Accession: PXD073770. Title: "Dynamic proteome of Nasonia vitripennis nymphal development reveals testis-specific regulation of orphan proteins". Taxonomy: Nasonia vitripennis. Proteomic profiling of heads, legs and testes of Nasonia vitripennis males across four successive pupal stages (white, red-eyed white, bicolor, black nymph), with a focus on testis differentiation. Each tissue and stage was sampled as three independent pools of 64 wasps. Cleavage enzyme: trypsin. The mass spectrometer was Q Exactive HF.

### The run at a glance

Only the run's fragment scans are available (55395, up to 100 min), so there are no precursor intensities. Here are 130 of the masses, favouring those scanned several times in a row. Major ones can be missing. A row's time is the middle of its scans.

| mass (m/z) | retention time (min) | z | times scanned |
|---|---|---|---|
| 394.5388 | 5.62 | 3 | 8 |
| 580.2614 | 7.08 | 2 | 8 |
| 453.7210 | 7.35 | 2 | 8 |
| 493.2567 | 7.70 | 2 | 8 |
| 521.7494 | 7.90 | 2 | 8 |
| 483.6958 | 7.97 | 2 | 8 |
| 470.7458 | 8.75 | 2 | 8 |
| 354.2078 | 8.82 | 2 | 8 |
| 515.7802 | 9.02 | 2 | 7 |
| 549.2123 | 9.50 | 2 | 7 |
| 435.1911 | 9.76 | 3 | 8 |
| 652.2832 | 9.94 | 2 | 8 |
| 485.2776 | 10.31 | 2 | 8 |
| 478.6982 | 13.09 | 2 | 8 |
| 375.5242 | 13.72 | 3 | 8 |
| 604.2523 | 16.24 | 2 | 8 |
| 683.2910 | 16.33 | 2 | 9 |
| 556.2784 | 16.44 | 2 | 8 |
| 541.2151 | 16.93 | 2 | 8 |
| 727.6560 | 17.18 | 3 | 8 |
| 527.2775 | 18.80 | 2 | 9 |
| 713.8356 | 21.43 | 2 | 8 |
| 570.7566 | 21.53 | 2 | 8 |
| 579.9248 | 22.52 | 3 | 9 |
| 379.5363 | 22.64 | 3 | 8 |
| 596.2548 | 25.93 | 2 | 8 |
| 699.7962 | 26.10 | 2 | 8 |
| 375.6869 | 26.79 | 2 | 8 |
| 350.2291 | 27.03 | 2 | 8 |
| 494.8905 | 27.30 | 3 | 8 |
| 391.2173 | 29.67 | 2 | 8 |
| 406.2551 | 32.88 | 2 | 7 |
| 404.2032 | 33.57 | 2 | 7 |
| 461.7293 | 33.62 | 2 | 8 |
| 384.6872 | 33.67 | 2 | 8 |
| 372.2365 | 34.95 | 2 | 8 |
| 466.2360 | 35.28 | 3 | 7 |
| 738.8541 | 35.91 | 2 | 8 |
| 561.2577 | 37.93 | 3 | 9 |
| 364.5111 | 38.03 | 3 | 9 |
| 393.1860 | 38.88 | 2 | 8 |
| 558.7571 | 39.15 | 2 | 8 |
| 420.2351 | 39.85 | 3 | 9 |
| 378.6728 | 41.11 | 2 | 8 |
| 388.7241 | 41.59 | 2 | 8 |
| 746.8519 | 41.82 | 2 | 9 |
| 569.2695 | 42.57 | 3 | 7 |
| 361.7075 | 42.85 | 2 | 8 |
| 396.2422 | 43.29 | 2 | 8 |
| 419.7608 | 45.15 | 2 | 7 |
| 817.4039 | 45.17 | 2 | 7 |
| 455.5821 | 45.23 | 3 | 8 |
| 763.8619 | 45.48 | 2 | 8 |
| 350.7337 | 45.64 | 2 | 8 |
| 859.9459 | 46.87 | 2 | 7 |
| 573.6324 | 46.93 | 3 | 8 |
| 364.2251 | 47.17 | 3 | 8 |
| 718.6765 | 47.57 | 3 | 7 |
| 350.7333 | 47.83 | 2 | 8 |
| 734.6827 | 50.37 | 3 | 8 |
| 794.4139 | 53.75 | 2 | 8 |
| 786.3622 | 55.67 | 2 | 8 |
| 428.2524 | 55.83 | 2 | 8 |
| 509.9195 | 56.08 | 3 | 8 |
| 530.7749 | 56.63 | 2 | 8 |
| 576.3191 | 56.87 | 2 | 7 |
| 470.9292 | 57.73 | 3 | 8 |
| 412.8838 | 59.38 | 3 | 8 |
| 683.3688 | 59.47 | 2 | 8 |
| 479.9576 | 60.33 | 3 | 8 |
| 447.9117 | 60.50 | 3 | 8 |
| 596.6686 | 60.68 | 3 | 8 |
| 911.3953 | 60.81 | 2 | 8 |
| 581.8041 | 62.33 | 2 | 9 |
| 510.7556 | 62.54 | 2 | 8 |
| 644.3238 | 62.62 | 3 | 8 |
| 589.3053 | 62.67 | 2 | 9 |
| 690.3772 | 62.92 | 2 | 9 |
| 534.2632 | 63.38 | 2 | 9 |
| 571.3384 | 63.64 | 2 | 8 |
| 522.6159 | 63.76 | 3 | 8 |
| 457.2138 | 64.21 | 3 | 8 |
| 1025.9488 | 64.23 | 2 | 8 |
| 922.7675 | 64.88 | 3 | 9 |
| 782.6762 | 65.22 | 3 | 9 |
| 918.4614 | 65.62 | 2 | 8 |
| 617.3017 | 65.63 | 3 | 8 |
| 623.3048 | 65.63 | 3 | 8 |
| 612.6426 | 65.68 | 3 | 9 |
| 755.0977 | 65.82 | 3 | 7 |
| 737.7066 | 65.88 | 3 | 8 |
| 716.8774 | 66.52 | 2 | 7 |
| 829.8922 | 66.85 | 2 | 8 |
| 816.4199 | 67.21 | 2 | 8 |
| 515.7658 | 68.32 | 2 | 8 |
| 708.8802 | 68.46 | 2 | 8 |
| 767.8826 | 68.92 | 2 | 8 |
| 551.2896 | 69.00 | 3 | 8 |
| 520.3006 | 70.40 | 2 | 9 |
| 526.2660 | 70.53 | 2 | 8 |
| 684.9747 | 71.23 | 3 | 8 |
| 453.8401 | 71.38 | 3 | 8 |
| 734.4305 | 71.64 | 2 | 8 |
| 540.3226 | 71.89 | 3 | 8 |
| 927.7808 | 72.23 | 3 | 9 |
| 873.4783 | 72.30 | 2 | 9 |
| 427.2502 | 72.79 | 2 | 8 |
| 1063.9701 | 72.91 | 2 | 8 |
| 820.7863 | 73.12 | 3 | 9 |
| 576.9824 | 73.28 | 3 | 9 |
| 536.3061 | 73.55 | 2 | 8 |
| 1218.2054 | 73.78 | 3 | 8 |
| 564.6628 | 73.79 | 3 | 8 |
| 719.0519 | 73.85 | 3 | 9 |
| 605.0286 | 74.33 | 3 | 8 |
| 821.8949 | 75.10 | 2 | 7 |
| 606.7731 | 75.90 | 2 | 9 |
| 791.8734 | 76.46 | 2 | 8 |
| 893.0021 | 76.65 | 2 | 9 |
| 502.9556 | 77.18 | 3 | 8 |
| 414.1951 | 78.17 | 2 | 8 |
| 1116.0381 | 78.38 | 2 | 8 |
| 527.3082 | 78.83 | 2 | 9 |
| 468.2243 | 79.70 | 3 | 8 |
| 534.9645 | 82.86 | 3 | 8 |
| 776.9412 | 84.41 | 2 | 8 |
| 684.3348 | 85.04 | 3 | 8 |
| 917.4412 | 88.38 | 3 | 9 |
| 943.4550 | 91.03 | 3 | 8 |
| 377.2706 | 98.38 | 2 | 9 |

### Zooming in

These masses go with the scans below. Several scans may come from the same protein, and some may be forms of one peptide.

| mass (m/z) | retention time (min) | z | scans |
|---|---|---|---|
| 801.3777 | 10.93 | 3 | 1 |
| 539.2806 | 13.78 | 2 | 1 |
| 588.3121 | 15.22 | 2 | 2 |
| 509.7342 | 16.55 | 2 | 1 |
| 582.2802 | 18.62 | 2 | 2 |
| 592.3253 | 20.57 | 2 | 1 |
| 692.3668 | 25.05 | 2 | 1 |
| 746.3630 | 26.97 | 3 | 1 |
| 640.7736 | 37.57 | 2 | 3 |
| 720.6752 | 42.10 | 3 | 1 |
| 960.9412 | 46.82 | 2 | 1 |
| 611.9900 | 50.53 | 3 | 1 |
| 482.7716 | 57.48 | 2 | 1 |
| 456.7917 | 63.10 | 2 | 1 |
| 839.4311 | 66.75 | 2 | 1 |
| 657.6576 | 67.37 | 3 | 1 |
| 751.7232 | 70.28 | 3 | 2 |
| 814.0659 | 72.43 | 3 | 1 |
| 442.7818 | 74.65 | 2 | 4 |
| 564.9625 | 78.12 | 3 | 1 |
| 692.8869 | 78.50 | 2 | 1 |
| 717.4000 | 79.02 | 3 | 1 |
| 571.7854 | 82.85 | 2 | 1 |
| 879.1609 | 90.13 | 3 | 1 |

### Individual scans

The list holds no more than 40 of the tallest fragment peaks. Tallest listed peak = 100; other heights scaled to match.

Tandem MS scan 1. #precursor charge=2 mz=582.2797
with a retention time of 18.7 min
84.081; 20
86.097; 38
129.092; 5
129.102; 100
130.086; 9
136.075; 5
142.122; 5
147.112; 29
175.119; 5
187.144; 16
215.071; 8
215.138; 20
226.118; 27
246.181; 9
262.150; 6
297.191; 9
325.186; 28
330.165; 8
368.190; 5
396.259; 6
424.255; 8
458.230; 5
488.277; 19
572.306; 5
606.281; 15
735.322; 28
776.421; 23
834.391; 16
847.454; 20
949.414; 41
What each peak is:
175.119 y1+ +R
262.150 y2+ +S
606.281 y5+ +TNE
735.322 y6+ +E
834.391 y7+ +V
949.414 y8+ +D
215.138 b2+ +LT
330.165 b3+ +D
187.144 a2+
86.097 immonium L/I
Likeliest peptide: LTDVETNESR (prob. 99%)

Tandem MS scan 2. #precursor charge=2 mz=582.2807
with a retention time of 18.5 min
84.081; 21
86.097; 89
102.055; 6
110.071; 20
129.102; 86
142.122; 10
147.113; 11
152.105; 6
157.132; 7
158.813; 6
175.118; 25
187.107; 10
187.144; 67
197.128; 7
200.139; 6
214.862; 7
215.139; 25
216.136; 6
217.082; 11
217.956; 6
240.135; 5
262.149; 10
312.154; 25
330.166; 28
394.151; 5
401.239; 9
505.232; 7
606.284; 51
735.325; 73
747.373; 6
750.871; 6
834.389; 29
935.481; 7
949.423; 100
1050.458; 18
The same precursor as scan 1 and at about the same time. Shared peaks include scan 1's b2+, b3+, y1+, y2+, y5+, y6+, y7+ and y8+.
What each peak is:
175.118 y1+ +R
262.149 y2+ +S
505.232 y4+ +NE
606.284 y5+ +T
735.325 y6+ +E
834.389 y7+ +V
949.423 y8+ +D
1050.458 y9+ +T
215.139 b2+ +LT
330.166 b3+ +D
197.128 b2-H2O+
312.154 b3-H2O+
187.144 a2+
217.082 internal TD
86.097 immonium L/I
102.055 immonium E
Likeliest peptide: LTDVETNESR (prob. 99%)

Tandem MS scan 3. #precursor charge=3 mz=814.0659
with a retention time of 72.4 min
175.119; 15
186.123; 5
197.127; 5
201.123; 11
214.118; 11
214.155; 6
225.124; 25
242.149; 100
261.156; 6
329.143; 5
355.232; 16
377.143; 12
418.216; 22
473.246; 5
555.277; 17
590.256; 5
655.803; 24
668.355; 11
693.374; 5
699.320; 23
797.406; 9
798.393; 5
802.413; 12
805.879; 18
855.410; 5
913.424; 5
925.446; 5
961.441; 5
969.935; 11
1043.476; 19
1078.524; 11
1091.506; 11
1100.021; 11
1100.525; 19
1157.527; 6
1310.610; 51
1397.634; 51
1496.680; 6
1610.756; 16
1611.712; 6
What each peak is:
175.119 y1+ +R
418.216 y3+ +GW
555.277 y4+ +H
668.355 y5+ +L
797.406 y6+ +E
1310.610 y10+
655.803 y10++
1397.634 y11+ +S
699.320 y11++
1610.756 y13+ +NV
805.879 y13++
855.410 y14++ +V
969.935 y16++ +ND
1043.476 y17++ +F
1100.021 y18++ +I
242.149 b2+ +LQ
355.232 b3+ +I
961.441 y16-NH3++
1091.506 y18-NH3++
225.124 b2-NH3+
214.155 a2+
186.123 internal VN-CO
214.118 internal VN
261.156 internal IF
329.143 internal NDV
377.143 internal FND
1100.525 y18++ iso1
Likeliest peptide: LQIFNDVNVSPC[+57.0215]QQELHGWR (prob. 99%)

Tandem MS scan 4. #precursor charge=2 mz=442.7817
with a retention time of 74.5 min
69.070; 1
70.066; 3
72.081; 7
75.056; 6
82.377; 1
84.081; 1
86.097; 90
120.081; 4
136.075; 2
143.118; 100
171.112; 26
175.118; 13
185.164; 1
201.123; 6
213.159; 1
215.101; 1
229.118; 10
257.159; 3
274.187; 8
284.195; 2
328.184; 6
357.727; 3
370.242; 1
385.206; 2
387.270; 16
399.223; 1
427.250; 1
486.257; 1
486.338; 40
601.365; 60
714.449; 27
What each peak is:
175.118 y1+ +R
274.187 y2+ +V
387.270 y3+ +L
486.338 y4+ +V
601.365 y5+ +D
714.449 y6+ +I
357.727 y6++
171.112 b2+ +GI
284.195 b3+ +I
399.223 b4+ +D
257.159 y2-NH3+
370.242 y3-NH3+
143.118 a2+
185.164 internal VL-CO
201.123 internal ID-CO
213.159 internal VL
215.101 internal DV
229.118 internal ID
328.184 internal IDV
72.081 immonium V
86.097 immonium L/I
Likeliest peptide: GIIDVLVR (prob. 99%)

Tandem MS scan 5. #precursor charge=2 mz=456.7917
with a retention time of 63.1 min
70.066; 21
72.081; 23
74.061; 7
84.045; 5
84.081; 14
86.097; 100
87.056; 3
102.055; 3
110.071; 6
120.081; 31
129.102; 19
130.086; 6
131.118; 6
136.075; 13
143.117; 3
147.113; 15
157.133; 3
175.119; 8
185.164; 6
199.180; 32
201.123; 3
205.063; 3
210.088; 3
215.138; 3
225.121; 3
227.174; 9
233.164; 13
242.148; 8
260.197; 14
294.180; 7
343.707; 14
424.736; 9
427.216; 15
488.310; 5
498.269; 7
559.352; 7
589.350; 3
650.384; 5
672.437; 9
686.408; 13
What each peak is:
147.113 y1+ +K
260.197 y2+ +L
488.310 y4+ +ID
589.350 y5+ +T
686.408 y6+ +P
343.707 y6++
227.174 b2+ +LL
129.102 y1-H2O+
130.086 y1-NH3+
199.180 a2+
215.138 internal TI
427.216 internal PTID
70.066 immonium P
74.061 immonium T
84.081 immonium K-NH3
86.097 immonium L/I
Likeliest peptide: LLPTIDLK (prob. 99%)

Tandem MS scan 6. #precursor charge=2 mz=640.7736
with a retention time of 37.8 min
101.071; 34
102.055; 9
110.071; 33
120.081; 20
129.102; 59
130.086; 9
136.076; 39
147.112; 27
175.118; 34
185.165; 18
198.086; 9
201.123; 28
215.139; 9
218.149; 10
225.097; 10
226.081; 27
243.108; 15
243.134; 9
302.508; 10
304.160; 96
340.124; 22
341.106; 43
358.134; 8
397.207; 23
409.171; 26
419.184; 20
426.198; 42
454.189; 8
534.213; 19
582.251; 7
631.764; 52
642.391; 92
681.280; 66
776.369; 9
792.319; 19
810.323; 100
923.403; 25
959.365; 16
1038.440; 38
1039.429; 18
What each peak is:
175.118 y1+ +R
304.160 y2+ +E
419.184 y3+ +D
534.213 y4+ +D
681.280 y5+ +F
810.323 y6+ +E
923.403 y7+ +I
1038.440 y8+ +D
243.108 b2+ +QN
358.134 b3+ +D
792.319 y6-H2O+
225.097 b2-H2O+
226.081 b2-NH3+
340.124 b3-H2O+
341.106 b3-NH3+
454.189 b4-NH3+
582.251 b5-H2O+
959.365 b8-H2O+
101.071 a1+
631.764 prec-H2O++
215.139 internal IE-CO
243.134 internal IE
102.055 immonium E
120.081 immonium F
Likeliest peptide: QNDIEFDDER (prob. 99%)

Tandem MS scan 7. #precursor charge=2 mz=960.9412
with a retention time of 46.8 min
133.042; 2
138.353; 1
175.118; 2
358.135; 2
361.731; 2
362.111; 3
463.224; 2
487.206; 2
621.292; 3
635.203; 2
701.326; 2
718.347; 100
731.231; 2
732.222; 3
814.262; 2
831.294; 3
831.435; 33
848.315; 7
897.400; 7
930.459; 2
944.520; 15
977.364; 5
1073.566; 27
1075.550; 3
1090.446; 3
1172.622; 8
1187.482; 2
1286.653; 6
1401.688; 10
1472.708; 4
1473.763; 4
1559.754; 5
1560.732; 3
What each peak is:
175.118 y1+ +R
463.224 y4+ +SNS
621.292 y6+ +GT
718.347 y7+ +P
831.435 y8+ +L
944.520 y9+ +I
1073.566 y10+ +E
1172.622 y11+ +V
1286.653 y12+ +N
1401.688 y13+ +D
1472.708 y14+ +A
1559.754 y15+ +S
362.111 b3+ +NSC[+57.0215]
635.203 b6+ +SAD
848.315 b8+ +NV
977.364 b9+ +E
1090.446 b10+ +I
701.326 y7-NH3+
731.231 b7-H2O+
732.222 b7-NH3+
831.294 b8-NH3+
133.042 immonium C(cam)
Likeliest peptide: NSC[+57.0215]SADNVEILPGTSNSR (prob. 99%)

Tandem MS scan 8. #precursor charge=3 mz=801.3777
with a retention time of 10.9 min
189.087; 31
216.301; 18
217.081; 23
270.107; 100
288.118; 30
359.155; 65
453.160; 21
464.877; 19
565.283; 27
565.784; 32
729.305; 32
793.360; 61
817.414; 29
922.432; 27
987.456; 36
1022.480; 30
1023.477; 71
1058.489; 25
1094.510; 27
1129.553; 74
What each peak is:
817.414 y7+
1129.553 y10+ +PSQ
565.283 y10++
922.432 y16++
1022.480 y18++ +AE
217.081 b2+ +DT
288.118 b3+ +A
359.155 b4+ +A
793.360 b15++
270.107 b3-H2O+
189.087 a2+
565.784 y10++ iso1
Likeliest peptide: DTAAAESQQKDQPSQSQQQAQK (prob. 90%)

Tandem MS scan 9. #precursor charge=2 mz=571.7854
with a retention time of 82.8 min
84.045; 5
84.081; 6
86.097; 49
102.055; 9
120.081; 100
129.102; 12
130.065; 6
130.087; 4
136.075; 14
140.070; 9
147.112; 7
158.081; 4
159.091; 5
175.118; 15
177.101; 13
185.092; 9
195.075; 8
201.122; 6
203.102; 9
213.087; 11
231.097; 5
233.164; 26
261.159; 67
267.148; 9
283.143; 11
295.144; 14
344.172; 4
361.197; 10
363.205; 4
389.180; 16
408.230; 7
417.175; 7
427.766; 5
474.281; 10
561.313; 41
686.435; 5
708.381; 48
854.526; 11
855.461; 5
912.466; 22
What each peak is:
175.118 y1+ +R
361.197 y2+ +W
474.281 y3+ +L
561.313 y4+ +S
708.381 y5+ +F
912.466 y7+ +GF
231.097 b2+ +ET
344.172 y2-NH3+
213.087 b2-H2O+
417.175 b4-H2O+
102.055 a1+
203.102 a2+
201.122 internal SL
267.148 internal FF-CO
295.144 internal FF
84.045 immonium E-H2O
86.097 immonium L/I
120.081 immonium F
159.091 immonium W
Likeliest peptide: ETGFFSLWR (prob. 99%)

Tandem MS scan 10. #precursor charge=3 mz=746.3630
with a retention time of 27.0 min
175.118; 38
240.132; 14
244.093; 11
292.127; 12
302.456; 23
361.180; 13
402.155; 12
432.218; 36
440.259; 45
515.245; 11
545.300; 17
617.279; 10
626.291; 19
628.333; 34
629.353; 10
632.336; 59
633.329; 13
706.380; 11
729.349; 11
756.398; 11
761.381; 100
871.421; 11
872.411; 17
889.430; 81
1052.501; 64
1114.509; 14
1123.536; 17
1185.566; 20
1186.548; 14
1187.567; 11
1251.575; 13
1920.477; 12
What each peak is:
175.118 y1+ +R
361.180 y3+ +AD
432.218 y4+ +A
545.300 y5+ +L
632.336 y6+ +S
761.381 y7+ +E
889.430 y8+ +Q
1052.501 y9+ +Y
1123.536 y10+ +A
1251.575 y11+ +Q
626.291 y11++
1114.509 b9+
1185.566 b10+ +A
871.421 y8-H2O+
872.411 y8-NH3+
240.132 b2-H2O+
244.093 internal QD
292.127 internal YQ
515.245 internal KEEQ
Likeliest peptide: EKVKEEQDQAYQESLAADR (prob. 99%)

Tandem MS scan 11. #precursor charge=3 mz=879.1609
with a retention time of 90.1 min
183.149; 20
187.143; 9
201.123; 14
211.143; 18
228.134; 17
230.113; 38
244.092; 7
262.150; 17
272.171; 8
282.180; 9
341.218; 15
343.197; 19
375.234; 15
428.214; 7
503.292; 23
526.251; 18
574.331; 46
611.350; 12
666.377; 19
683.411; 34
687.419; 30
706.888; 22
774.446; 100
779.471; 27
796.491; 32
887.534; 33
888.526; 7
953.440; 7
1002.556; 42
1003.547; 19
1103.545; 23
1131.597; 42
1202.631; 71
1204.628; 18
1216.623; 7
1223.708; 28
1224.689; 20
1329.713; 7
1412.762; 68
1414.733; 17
What each peak is:
262.150 y2+ +SR
375.234 y3+ +L
503.292 y4+ +Q
574.331 y5+ +A
687.419 y6+ +I
774.446 y7+ +S
887.534 y8+ +I
1002.556 y9+ +D
1131.597 y10+ +E
1202.631 y11+ +A
1412.762 y13+ +PI
706.888 y13++
230.113 b2+ +TQ
343.197 b3+ +I
683.411 b6+ +LNL
796.491 b7+ +I
1223.708 b11+
666.377 b6-NH3+
779.471 b7-NH3+
183.149 internal PI-CO
201.123 internal IS
211.143 internal PI
228.134 internal LN
244.092 internal NE
282.180 internal PIA
341.218 internal ILN
428.214 internal LANE
526.251 internal PIAED
Likeliest peptide: TQILNLILANEPIAEDISIAQLSR (prob. 99%)

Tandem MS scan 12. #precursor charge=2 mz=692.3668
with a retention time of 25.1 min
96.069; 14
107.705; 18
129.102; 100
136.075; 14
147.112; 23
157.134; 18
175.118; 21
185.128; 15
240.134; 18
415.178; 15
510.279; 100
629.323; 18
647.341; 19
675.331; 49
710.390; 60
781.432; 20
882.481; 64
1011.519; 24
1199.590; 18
What each peak is:
175.118 y1+ +R
510.279 y4+ +PHT
710.390 y6+ +SL
781.432 y7+ +A
882.481 y8+ +T
1011.519 y9+ +E
1199.590 y11+ +ST
185.128 b2+ +IA
157.134 a2+
Likeliest peptide: IASTETASLPHTR (prob. 99%)

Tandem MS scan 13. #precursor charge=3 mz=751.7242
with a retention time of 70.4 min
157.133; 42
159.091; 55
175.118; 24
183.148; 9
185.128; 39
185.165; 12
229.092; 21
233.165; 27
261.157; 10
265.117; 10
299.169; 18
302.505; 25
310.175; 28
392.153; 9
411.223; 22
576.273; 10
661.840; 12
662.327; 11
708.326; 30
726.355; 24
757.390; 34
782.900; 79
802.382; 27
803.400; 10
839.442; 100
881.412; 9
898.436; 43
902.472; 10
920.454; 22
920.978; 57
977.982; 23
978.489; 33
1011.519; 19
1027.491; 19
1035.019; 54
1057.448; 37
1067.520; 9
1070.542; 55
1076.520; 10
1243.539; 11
What each peak is:
310.175 y2+ +YK
411.223 y3+ +T
661.840 y11++
726.355 y12++ +E
782.900 y13++ +L
839.442 y14++ +I
920.978 y15++ +Y
977.982 y16++ +N
1035.019 y17++ +N
1070.542 y18++ +A
185.128 b2+ +LA
299.169 b3+ +N
576.273 b5+ +NY
920.454 y8-H2O+
157.133 a2+
229.092 internal NN
265.117 internal TY
392.153 internal NNY
978.489 y16++ iso1
Likeliest peptide: LANNYILEIRDEANNVTYK (prob. 99%)

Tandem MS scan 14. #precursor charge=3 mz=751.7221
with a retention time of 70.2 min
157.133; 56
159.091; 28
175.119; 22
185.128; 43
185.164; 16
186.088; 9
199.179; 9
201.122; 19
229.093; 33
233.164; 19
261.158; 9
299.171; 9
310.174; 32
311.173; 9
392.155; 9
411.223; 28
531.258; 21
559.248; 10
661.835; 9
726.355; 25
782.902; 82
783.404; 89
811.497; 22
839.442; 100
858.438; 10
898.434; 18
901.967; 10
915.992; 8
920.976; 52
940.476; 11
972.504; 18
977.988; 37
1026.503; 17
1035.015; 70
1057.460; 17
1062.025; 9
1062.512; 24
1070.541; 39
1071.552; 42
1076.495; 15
The same precursor as scan 13 and at about the same time. Shared peaks include that scan's y11++, y12++, y13++, y14++, y15++, y16++, y17++ and y18++.
What each peak is:
310.174 y2+ +YK
411.223 y3+ +T
661.835 y11++
726.355 y12++ +E
782.902 y13++ +L
839.442 y14++ +I
920.976 y15++ +Y
977.988 y16++ +N
1035.015 y17++ +N
1070.541 y18++ +A
185.128 b2+ +LA
299.171 b3+ +N
972.504 b17++
1026.503 y17-NH3++
1062.025 y18-NH3++
559.248 b5-NH3+
157.133 a2+
186.088 internal AN
201.122 internal VT
229.093 internal NN
392.155 internal NNY
783.404 y13++ iso1
Likeliest peptide: LANNYILEIRDEANNVTYK (prob. 99%)

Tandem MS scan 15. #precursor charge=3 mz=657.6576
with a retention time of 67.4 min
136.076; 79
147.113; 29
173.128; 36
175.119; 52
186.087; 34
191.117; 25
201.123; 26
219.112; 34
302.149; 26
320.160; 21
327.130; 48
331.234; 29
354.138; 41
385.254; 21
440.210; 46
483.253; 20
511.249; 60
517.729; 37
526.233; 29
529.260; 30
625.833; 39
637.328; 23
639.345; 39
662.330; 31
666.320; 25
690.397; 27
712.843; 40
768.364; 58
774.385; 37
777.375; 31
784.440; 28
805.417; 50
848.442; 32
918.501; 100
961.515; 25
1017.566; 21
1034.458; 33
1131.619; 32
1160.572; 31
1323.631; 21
What each peak is:
175.119 y1+ +R
637.328 y5+
774.385 y6+ +H
1160.572 y10+
1323.631 y11+ +Y
712.843 y12++ +T
219.112 b2+ +FA
320.160 b3+ +T
768.364 y13-NH3++
302.149 b3-H2O+
191.117 a2+
136.076 immonium Y
Likeliest peptide: FATVQTYGDTLHTFVDR (prob. 99%)

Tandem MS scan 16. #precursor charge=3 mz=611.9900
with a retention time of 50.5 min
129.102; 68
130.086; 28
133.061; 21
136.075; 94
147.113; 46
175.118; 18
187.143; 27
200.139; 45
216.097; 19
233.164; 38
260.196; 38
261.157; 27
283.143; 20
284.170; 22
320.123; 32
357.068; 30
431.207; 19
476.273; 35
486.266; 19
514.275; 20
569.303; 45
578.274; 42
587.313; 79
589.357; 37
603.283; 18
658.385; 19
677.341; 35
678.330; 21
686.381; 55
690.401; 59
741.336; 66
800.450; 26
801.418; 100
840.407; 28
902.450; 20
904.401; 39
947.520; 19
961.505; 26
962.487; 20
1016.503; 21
What each peak is:
147.113 y1+ +K
260.196 y2+ +L
476.273 y4+ +SE
589.357 y5+ +L
690.401 y6+ +T
486.266 b4+
587.313 b5+ +T
686.381 b6+ +V
902.450 b8+ +DT
1016.503 b9+ +N
129.102 y1-H2O+
130.086 y1-NH3+
800.450 y7-H2O+
569.303 b5-H2O+
658.385 a6+
216.097 internal TN
Likeliest peptide: RDLTTVDTNQTLSELK (prob. 99%)
Likely also present: GDFYYFM[+15.9949]HK (2+, m/z 612.26): y2+ 284.170, b3+ 320.123, y3+ 431.207, y4+ 578.274, y5+ 741.336, y6+ 904.401

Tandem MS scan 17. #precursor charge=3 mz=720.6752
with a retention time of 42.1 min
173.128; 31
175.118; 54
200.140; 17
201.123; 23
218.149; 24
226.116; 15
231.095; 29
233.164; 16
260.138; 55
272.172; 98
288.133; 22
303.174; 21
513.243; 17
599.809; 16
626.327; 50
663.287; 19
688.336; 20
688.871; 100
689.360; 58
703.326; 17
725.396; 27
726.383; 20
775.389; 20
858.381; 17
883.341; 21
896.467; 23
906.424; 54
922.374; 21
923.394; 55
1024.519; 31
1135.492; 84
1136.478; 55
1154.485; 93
What each peak is:
218.149 y2+ +AK
1135.492 y10+
513.243 b4+
626.327 b5+ +I
725.396 b6+ +V
896.467 b8+ +GN
1024.519 b9+ +Q
200.140 y2-H2O+
201.123 y2-NH3+
233.164 a2+
Likeliest peptide: FIDHIVGNQPDNEM[+15.9949]ESVAK picked at isotope +1 (prob. 90%)

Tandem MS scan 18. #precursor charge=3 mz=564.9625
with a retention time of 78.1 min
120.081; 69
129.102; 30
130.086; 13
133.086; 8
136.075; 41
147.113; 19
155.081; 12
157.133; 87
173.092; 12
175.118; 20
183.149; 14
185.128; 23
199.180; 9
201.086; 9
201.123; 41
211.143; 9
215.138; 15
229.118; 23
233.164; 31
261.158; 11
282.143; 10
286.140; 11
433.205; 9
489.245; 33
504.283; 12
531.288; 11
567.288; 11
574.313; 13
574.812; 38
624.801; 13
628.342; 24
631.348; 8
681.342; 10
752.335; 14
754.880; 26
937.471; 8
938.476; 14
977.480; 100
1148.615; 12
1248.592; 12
What each peak is:
175.118 y1+ +R
752.335 y5+
977.480 y7+ +PK
489.245 y7++
567.288 y9++ +GV
1248.592 y10+ +D
624.801 y10++
681.342 y11++ +L
754.880 y12++ +F
185.128 b2+ +AI
157.133 a2+
201.123 internal LD-CO
229.118 internal LD
233.164 internal IF-CO
261.158 internal IF
286.140 internal LDG
433.205 internal FLDG
120.081 immonium F
Likeliest peptide: AIFLDGVPKDEFWR (prob. 99%)

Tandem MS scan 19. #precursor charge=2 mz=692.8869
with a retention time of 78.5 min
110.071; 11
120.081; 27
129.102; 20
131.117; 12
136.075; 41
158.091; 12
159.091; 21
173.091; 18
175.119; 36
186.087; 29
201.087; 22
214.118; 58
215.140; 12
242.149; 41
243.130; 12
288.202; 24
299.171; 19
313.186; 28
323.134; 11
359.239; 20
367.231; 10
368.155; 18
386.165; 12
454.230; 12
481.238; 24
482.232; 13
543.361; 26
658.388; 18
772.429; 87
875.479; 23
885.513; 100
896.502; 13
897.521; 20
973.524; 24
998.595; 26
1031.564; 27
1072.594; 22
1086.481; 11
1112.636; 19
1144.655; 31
What each peak is:
175.119 y1+ +R
288.202 y2+ +I
359.239 y3+ +A
543.361 y5+ +AL
658.388 y6+ +D
772.429 y7+ +N
885.513 y8+ +L
998.595 y9+ +L
1112.636 y10+ +N
201.087 b2+ +EA
386.165 b4+ +AN
158.091 y1-NH3+
368.155 b4-H2O+
481.238 b5-H2O+
173.091 a2+
186.087 internal AN
299.171 internal ANL
Likeliest peptide: EAANLLNDALAIR picked at isotope +1 (prob. 90%)

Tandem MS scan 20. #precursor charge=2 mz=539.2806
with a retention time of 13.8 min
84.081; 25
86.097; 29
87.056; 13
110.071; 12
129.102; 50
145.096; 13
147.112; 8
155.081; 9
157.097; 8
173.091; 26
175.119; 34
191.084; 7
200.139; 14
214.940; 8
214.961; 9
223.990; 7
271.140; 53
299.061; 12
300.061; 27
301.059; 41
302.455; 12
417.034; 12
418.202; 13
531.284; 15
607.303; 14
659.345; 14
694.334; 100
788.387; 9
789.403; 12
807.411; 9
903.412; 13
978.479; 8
What each peak is:
147.112 y1+ +K
607.303 y6+
694.334 y7+ +S
807.411 y8+ +L
978.479 y10+ +GN
157.097 b2+ +VG
271.140 b3+ +N
200.139 y2-H2O+
789.403 y8-H2O+
129.102 a2+
84.081 immonium K-NH3
86.097 immonium L/I
87.056 immonium N
Likeliest peptide: VGNLSSSTNAK (prob. 99%)
Likely also present: ATDEQINER (2+, m/z 538.25): b2+ 173.091, y1+ 175.119, y3+ 418.202, y4+ 531.284, y5+ 659.345, y6+ 788.387, y7+ 903.412

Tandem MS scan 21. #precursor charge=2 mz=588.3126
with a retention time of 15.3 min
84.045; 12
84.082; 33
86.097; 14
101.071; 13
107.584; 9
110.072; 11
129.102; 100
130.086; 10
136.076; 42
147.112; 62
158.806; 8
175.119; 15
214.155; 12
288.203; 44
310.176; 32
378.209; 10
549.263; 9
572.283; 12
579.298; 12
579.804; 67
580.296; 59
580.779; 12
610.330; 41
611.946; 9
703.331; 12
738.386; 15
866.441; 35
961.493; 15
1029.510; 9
What each peak is:
147.112 y1+ +K
310.176 y2+ +Y
610.330 b5+
738.386 b6+ +Q
866.441 b7+ +Q
1029.510 b8+ +Y
129.102 y1-H2O+
130.086 y1-NH3+
549.263 y4-NH3+
101.071 a1+
214.155 a2+
84.045 immonium Q-NH3
84.082 immonium K-NH3
86.097 immonium L/I
136.076 immonium Y
Likeliest peptide: QIRPDQQYK (prob. 99%)

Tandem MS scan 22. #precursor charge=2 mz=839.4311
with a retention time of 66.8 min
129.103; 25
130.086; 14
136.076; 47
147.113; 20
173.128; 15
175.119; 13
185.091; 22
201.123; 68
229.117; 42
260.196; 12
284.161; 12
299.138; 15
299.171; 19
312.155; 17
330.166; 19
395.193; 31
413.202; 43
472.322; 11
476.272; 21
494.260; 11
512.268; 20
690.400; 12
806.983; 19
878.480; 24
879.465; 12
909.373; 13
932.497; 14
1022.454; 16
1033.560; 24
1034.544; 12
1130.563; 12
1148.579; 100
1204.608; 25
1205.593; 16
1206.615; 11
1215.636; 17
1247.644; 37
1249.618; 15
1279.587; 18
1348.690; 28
Compared with scan 16, the neutral mass is about 156.10 Da lighter. Shared peaks include scan 16's y1+, y2+, y4+ and y6+. Moved by the same mass: scan 16's b4+ to 330.166 (b3+ here).
What each peak is:
147.113 y1+ +K
260.196 y2+ +L
476.272 y4+ +SE
690.400 y6+ +TL
932.497 y8+ +NQ
1033.560 y9+ +T
1148.579 y10+ +D
1247.644 y11+ +V
1348.690 y12+ +T
229.117 b2+ +DL
330.166 b3+ +T
129.103 y1-H2O+
130.086 y1-NH3+
1130.563 y10-H2O+
312.155 b3-H2O+
413.202 b4-H2O+
512.268 b5-H2O+
201.123 a2+
Likeliest peptide: DLTTVDTNQTLSELK (prob. 99%)

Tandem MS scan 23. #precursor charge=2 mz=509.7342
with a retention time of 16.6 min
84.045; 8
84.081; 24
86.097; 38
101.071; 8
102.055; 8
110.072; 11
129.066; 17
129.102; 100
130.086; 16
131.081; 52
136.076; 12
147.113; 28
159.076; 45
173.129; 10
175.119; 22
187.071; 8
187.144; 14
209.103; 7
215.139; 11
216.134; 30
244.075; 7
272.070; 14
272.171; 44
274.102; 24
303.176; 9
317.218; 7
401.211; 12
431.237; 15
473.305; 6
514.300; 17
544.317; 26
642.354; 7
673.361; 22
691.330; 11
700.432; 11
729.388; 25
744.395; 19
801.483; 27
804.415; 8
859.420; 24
What each peak is:
175.119 y1+ +R
272.171 y2+ +P
401.211 y3+ +E
514.300 y4+ +I
642.354 y5+ +Q
729.388 y6+ +S
272.070 b2-H2O+
102.055 a1+
84.045 immonium E-H2O
86.097 immonium L/I
101.071 immonium Q
Likeliest peptide: EC[+57.0215]SQIEPR (prob. 99%)
Likely also present: SADAELQQR (2+, m/z 509.25): b2+ 159.076, b3+ 274.102, y2+ 303.176, y3+ 431.237, y4+ 544.317, y5+ 673.361, y6+ 744.395, y7+ 859.420

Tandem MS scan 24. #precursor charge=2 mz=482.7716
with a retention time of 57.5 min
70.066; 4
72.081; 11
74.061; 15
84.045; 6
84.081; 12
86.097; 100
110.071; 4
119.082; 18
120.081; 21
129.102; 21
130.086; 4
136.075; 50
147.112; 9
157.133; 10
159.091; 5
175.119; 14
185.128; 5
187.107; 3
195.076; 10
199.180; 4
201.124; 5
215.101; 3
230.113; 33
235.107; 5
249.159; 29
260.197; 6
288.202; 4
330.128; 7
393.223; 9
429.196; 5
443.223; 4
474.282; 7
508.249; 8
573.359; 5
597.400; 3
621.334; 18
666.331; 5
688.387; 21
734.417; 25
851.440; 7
What each peak is:
147.112 y1+ +K
260.197 y2+ +L
573.359 y5+ +VDV
688.387 y6+ +D
129.102 y1-H2O+
130.086 y1-NH3+
249.159 a2+
187.107 internal DV-CO
215.101 internal DV
330.128 internal DVD
429.196 internal DVDV
72.081 immonium V
84.081 immonium K-NH3
86.097 immonium L/I
136.075 immonium Y
Likeliest peptide: LYDVDVLK (prob. 99%)

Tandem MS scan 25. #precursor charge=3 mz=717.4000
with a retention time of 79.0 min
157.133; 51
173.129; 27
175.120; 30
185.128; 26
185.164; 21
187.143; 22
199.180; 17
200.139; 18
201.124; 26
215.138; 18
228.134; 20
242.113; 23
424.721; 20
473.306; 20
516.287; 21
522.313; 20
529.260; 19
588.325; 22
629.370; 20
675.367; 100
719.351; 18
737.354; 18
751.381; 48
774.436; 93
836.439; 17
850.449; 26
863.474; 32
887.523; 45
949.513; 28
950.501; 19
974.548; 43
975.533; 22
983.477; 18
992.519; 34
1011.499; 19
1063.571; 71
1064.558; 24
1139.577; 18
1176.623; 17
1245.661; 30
What each peak is:
473.306 y4+
588.325 y5+ +D
675.367 y6+ +S
774.436 y7+ +V
887.523 y8+ +L
974.548 y9+ +S
737.354 b7+
850.449 b8+ +I
949.513 b9+ +V
1063.571 b10+ +N
1176.623 b11+ +L
719.351 b7-H2O+
1245.661 b12-H2O+
173.129 internal SL-CO
200.139 internal LN-CO
201.124 internal SL
228.134 internal LN
Likeliest peptide: ASLNDVHIVNLSLVSDVQVK (prob. 99%)

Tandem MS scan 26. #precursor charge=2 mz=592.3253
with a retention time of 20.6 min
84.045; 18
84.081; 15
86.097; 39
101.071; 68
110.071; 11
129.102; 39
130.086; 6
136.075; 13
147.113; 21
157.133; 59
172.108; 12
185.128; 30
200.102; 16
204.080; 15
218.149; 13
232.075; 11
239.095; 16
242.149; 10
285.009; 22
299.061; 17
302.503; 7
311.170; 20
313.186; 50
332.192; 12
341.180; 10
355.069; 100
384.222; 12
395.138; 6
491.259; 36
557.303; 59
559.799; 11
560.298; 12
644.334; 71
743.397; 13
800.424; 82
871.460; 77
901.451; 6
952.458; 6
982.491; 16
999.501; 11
What each peak is:
147.113 y1+ +K
332.192 y3+ +GQ
557.303 y5+ +PQ
644.334 y6+ +S
743.397 y7+ +V
800.424 y8+ +G
871.460 y9+ +A
185.128 b2+ +AL
313.186 b3+ +Q
384.222 b4+ +A
129.102 y1-H2O+
130.086 y1-NH3+
982.491 y10-NH3+
491.259 y10-H2O++
157.133 a2+
172.108 internal QA-CO
200.102 internal QA
242.149 internal LQ
341.180 internal GVSP
84.045 immonium Q-NH3
84.081 immonium K-NH3
86.097 immonium L/I
101.071 immonium Q
Likeliest peptide: ALQAGVSPQGQK (prob. 99%)

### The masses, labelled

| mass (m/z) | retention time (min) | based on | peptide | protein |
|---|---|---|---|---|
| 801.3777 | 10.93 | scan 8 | DTAAAESQQKDQPSQSQQQAQK | LSM12 anticodon-binding domain-containing protein (A0A7M7G878) |
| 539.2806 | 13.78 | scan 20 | VGNLSSSTNAK | B3/B4 tRNA-binding domain-containing protein (A0A7M7G709) |
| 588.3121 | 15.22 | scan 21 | QIRPDQQYK | ADP/ATP translocase (A0A7M7H7V2) |
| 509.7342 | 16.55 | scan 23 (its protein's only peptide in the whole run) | EC[+57.0215]SQIEPR | NADH dehydrogenase [ubiquinone] 1 alpha subcomplex subunit 2 (A0A7M6UVE9) (rests on one peptide) |
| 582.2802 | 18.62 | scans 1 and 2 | LTDVETNESR | protein-tyrosine-phosphatase (A0A7M7Q5L3) |
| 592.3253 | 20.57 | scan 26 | ALQAGVSPQGQK | LSM12 anticodon-binding domain-containing protein (A0A7M7G878) |
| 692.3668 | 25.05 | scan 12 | IASTETASLPHTR | UBX domain-containing protein (A0A7M7G387) |
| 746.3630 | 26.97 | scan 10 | EKVKEEQDQAYQESLAADR | UBX domain-containing protein (A0A7M7G387) |
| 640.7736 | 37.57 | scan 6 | QNDIEFDDER | UBX domain-containing protein (A0A7M7G387) |
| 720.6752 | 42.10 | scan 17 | FIDHIVGNQPDNEM[+15.9949]ESVAK picked at isotope +1 | 4-hydroxyphenylpyruvate dioxygenase (A0A7M7LR21) |
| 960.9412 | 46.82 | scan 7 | NSC[+57.0215]SADNVEILPGTSNSR | UBX domain-containing protein (A0A7M7G387) |
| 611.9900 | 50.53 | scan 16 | RDLTTVDTNQTLSELK | UBX domain-containing protein (A0A7M7G387) |
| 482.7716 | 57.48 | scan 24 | LYDVDVLK | Large ribosomal subunit protein uL23 N-terminal domain-containing protein (A0A7M7M2D1) |
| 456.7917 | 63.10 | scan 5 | LLPTIDLK | 4-hydroxyphenylpyruvate dioxygenase (A0A7M7LR21) |
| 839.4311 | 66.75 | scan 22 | DLTTVDTNQTLSELK | UBX domain-containing protein (A0A7M7G387) |
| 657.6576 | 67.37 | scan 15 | FATVQTYGDTLHTFVDR | 4-hydroxyphenylpyruvate dioxygenase (A0A7M7LR21) |
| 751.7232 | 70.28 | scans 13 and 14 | LANNYILEIRDEANNVTYK | UBX domain-containing protein (A0A7M7G387) |
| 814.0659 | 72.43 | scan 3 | LQIFNDVNVSPC[+57.0215]QQELHGWR | UBX domain-containing protein (A0A7M7G387) |
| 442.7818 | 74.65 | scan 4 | GIIDVLVR | ADP/ATP translocase (A0A7M7H7V2) |
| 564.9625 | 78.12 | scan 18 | AIFLDGVPKDEFWR | ADP/ATP translocase (A0A7M7H7V2) |
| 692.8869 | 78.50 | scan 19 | EAANLLNDALAIR picked at isotope +1 | Kinesin light chain (A0A7M7QF64) |
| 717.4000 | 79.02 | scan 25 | ASLNDVHIVNLSLVSDVQVK | LSM12 anticodon-binding domain-containing protein (A0A7M7G878) |
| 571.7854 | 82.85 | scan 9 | ETGFFSLWR | ADP/ATP translocase (A0A7M7H7V2) |
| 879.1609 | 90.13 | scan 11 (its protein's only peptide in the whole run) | TQILNLILANEPIAEDISIAQLSR | AAA+ ATPase domain-containing protein (A0A7M6UWK0) (rests on one peptide) |

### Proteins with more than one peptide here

- Scans 3, 6, 7, 10, 12, 13, 14, 16 and 22: 8 peptides of UBX domain-containing protein (100116516, A0A7M7G387). These scans cover residues 71-101, 146-165, 208-226, 510-519, 523-541 and 643-658 of its 670 residues.
- Scans 4, 9, 18 and 21: 4 peptides of ADP/ATP translocase (100122585, A0A7M7H7V2). These scans cover residues 45-61, 65-73 and 98-111 of its 304 residues.
- Scans 5, 15 and 17: 3 peptides of 4-hydroxyphenylpyruvate dioxygenase (A0A7M7LR21). These scans cover residues 133-149 and 171-197 of its 380 residues.
- Scans 8, 25 and 26: 3 peptides of LSM12 anticodon-binding domain-containing protein (100120272, A0A7M7G878). These scans cover residues 49-68, 104-115 and 173-194 of its 199 residues.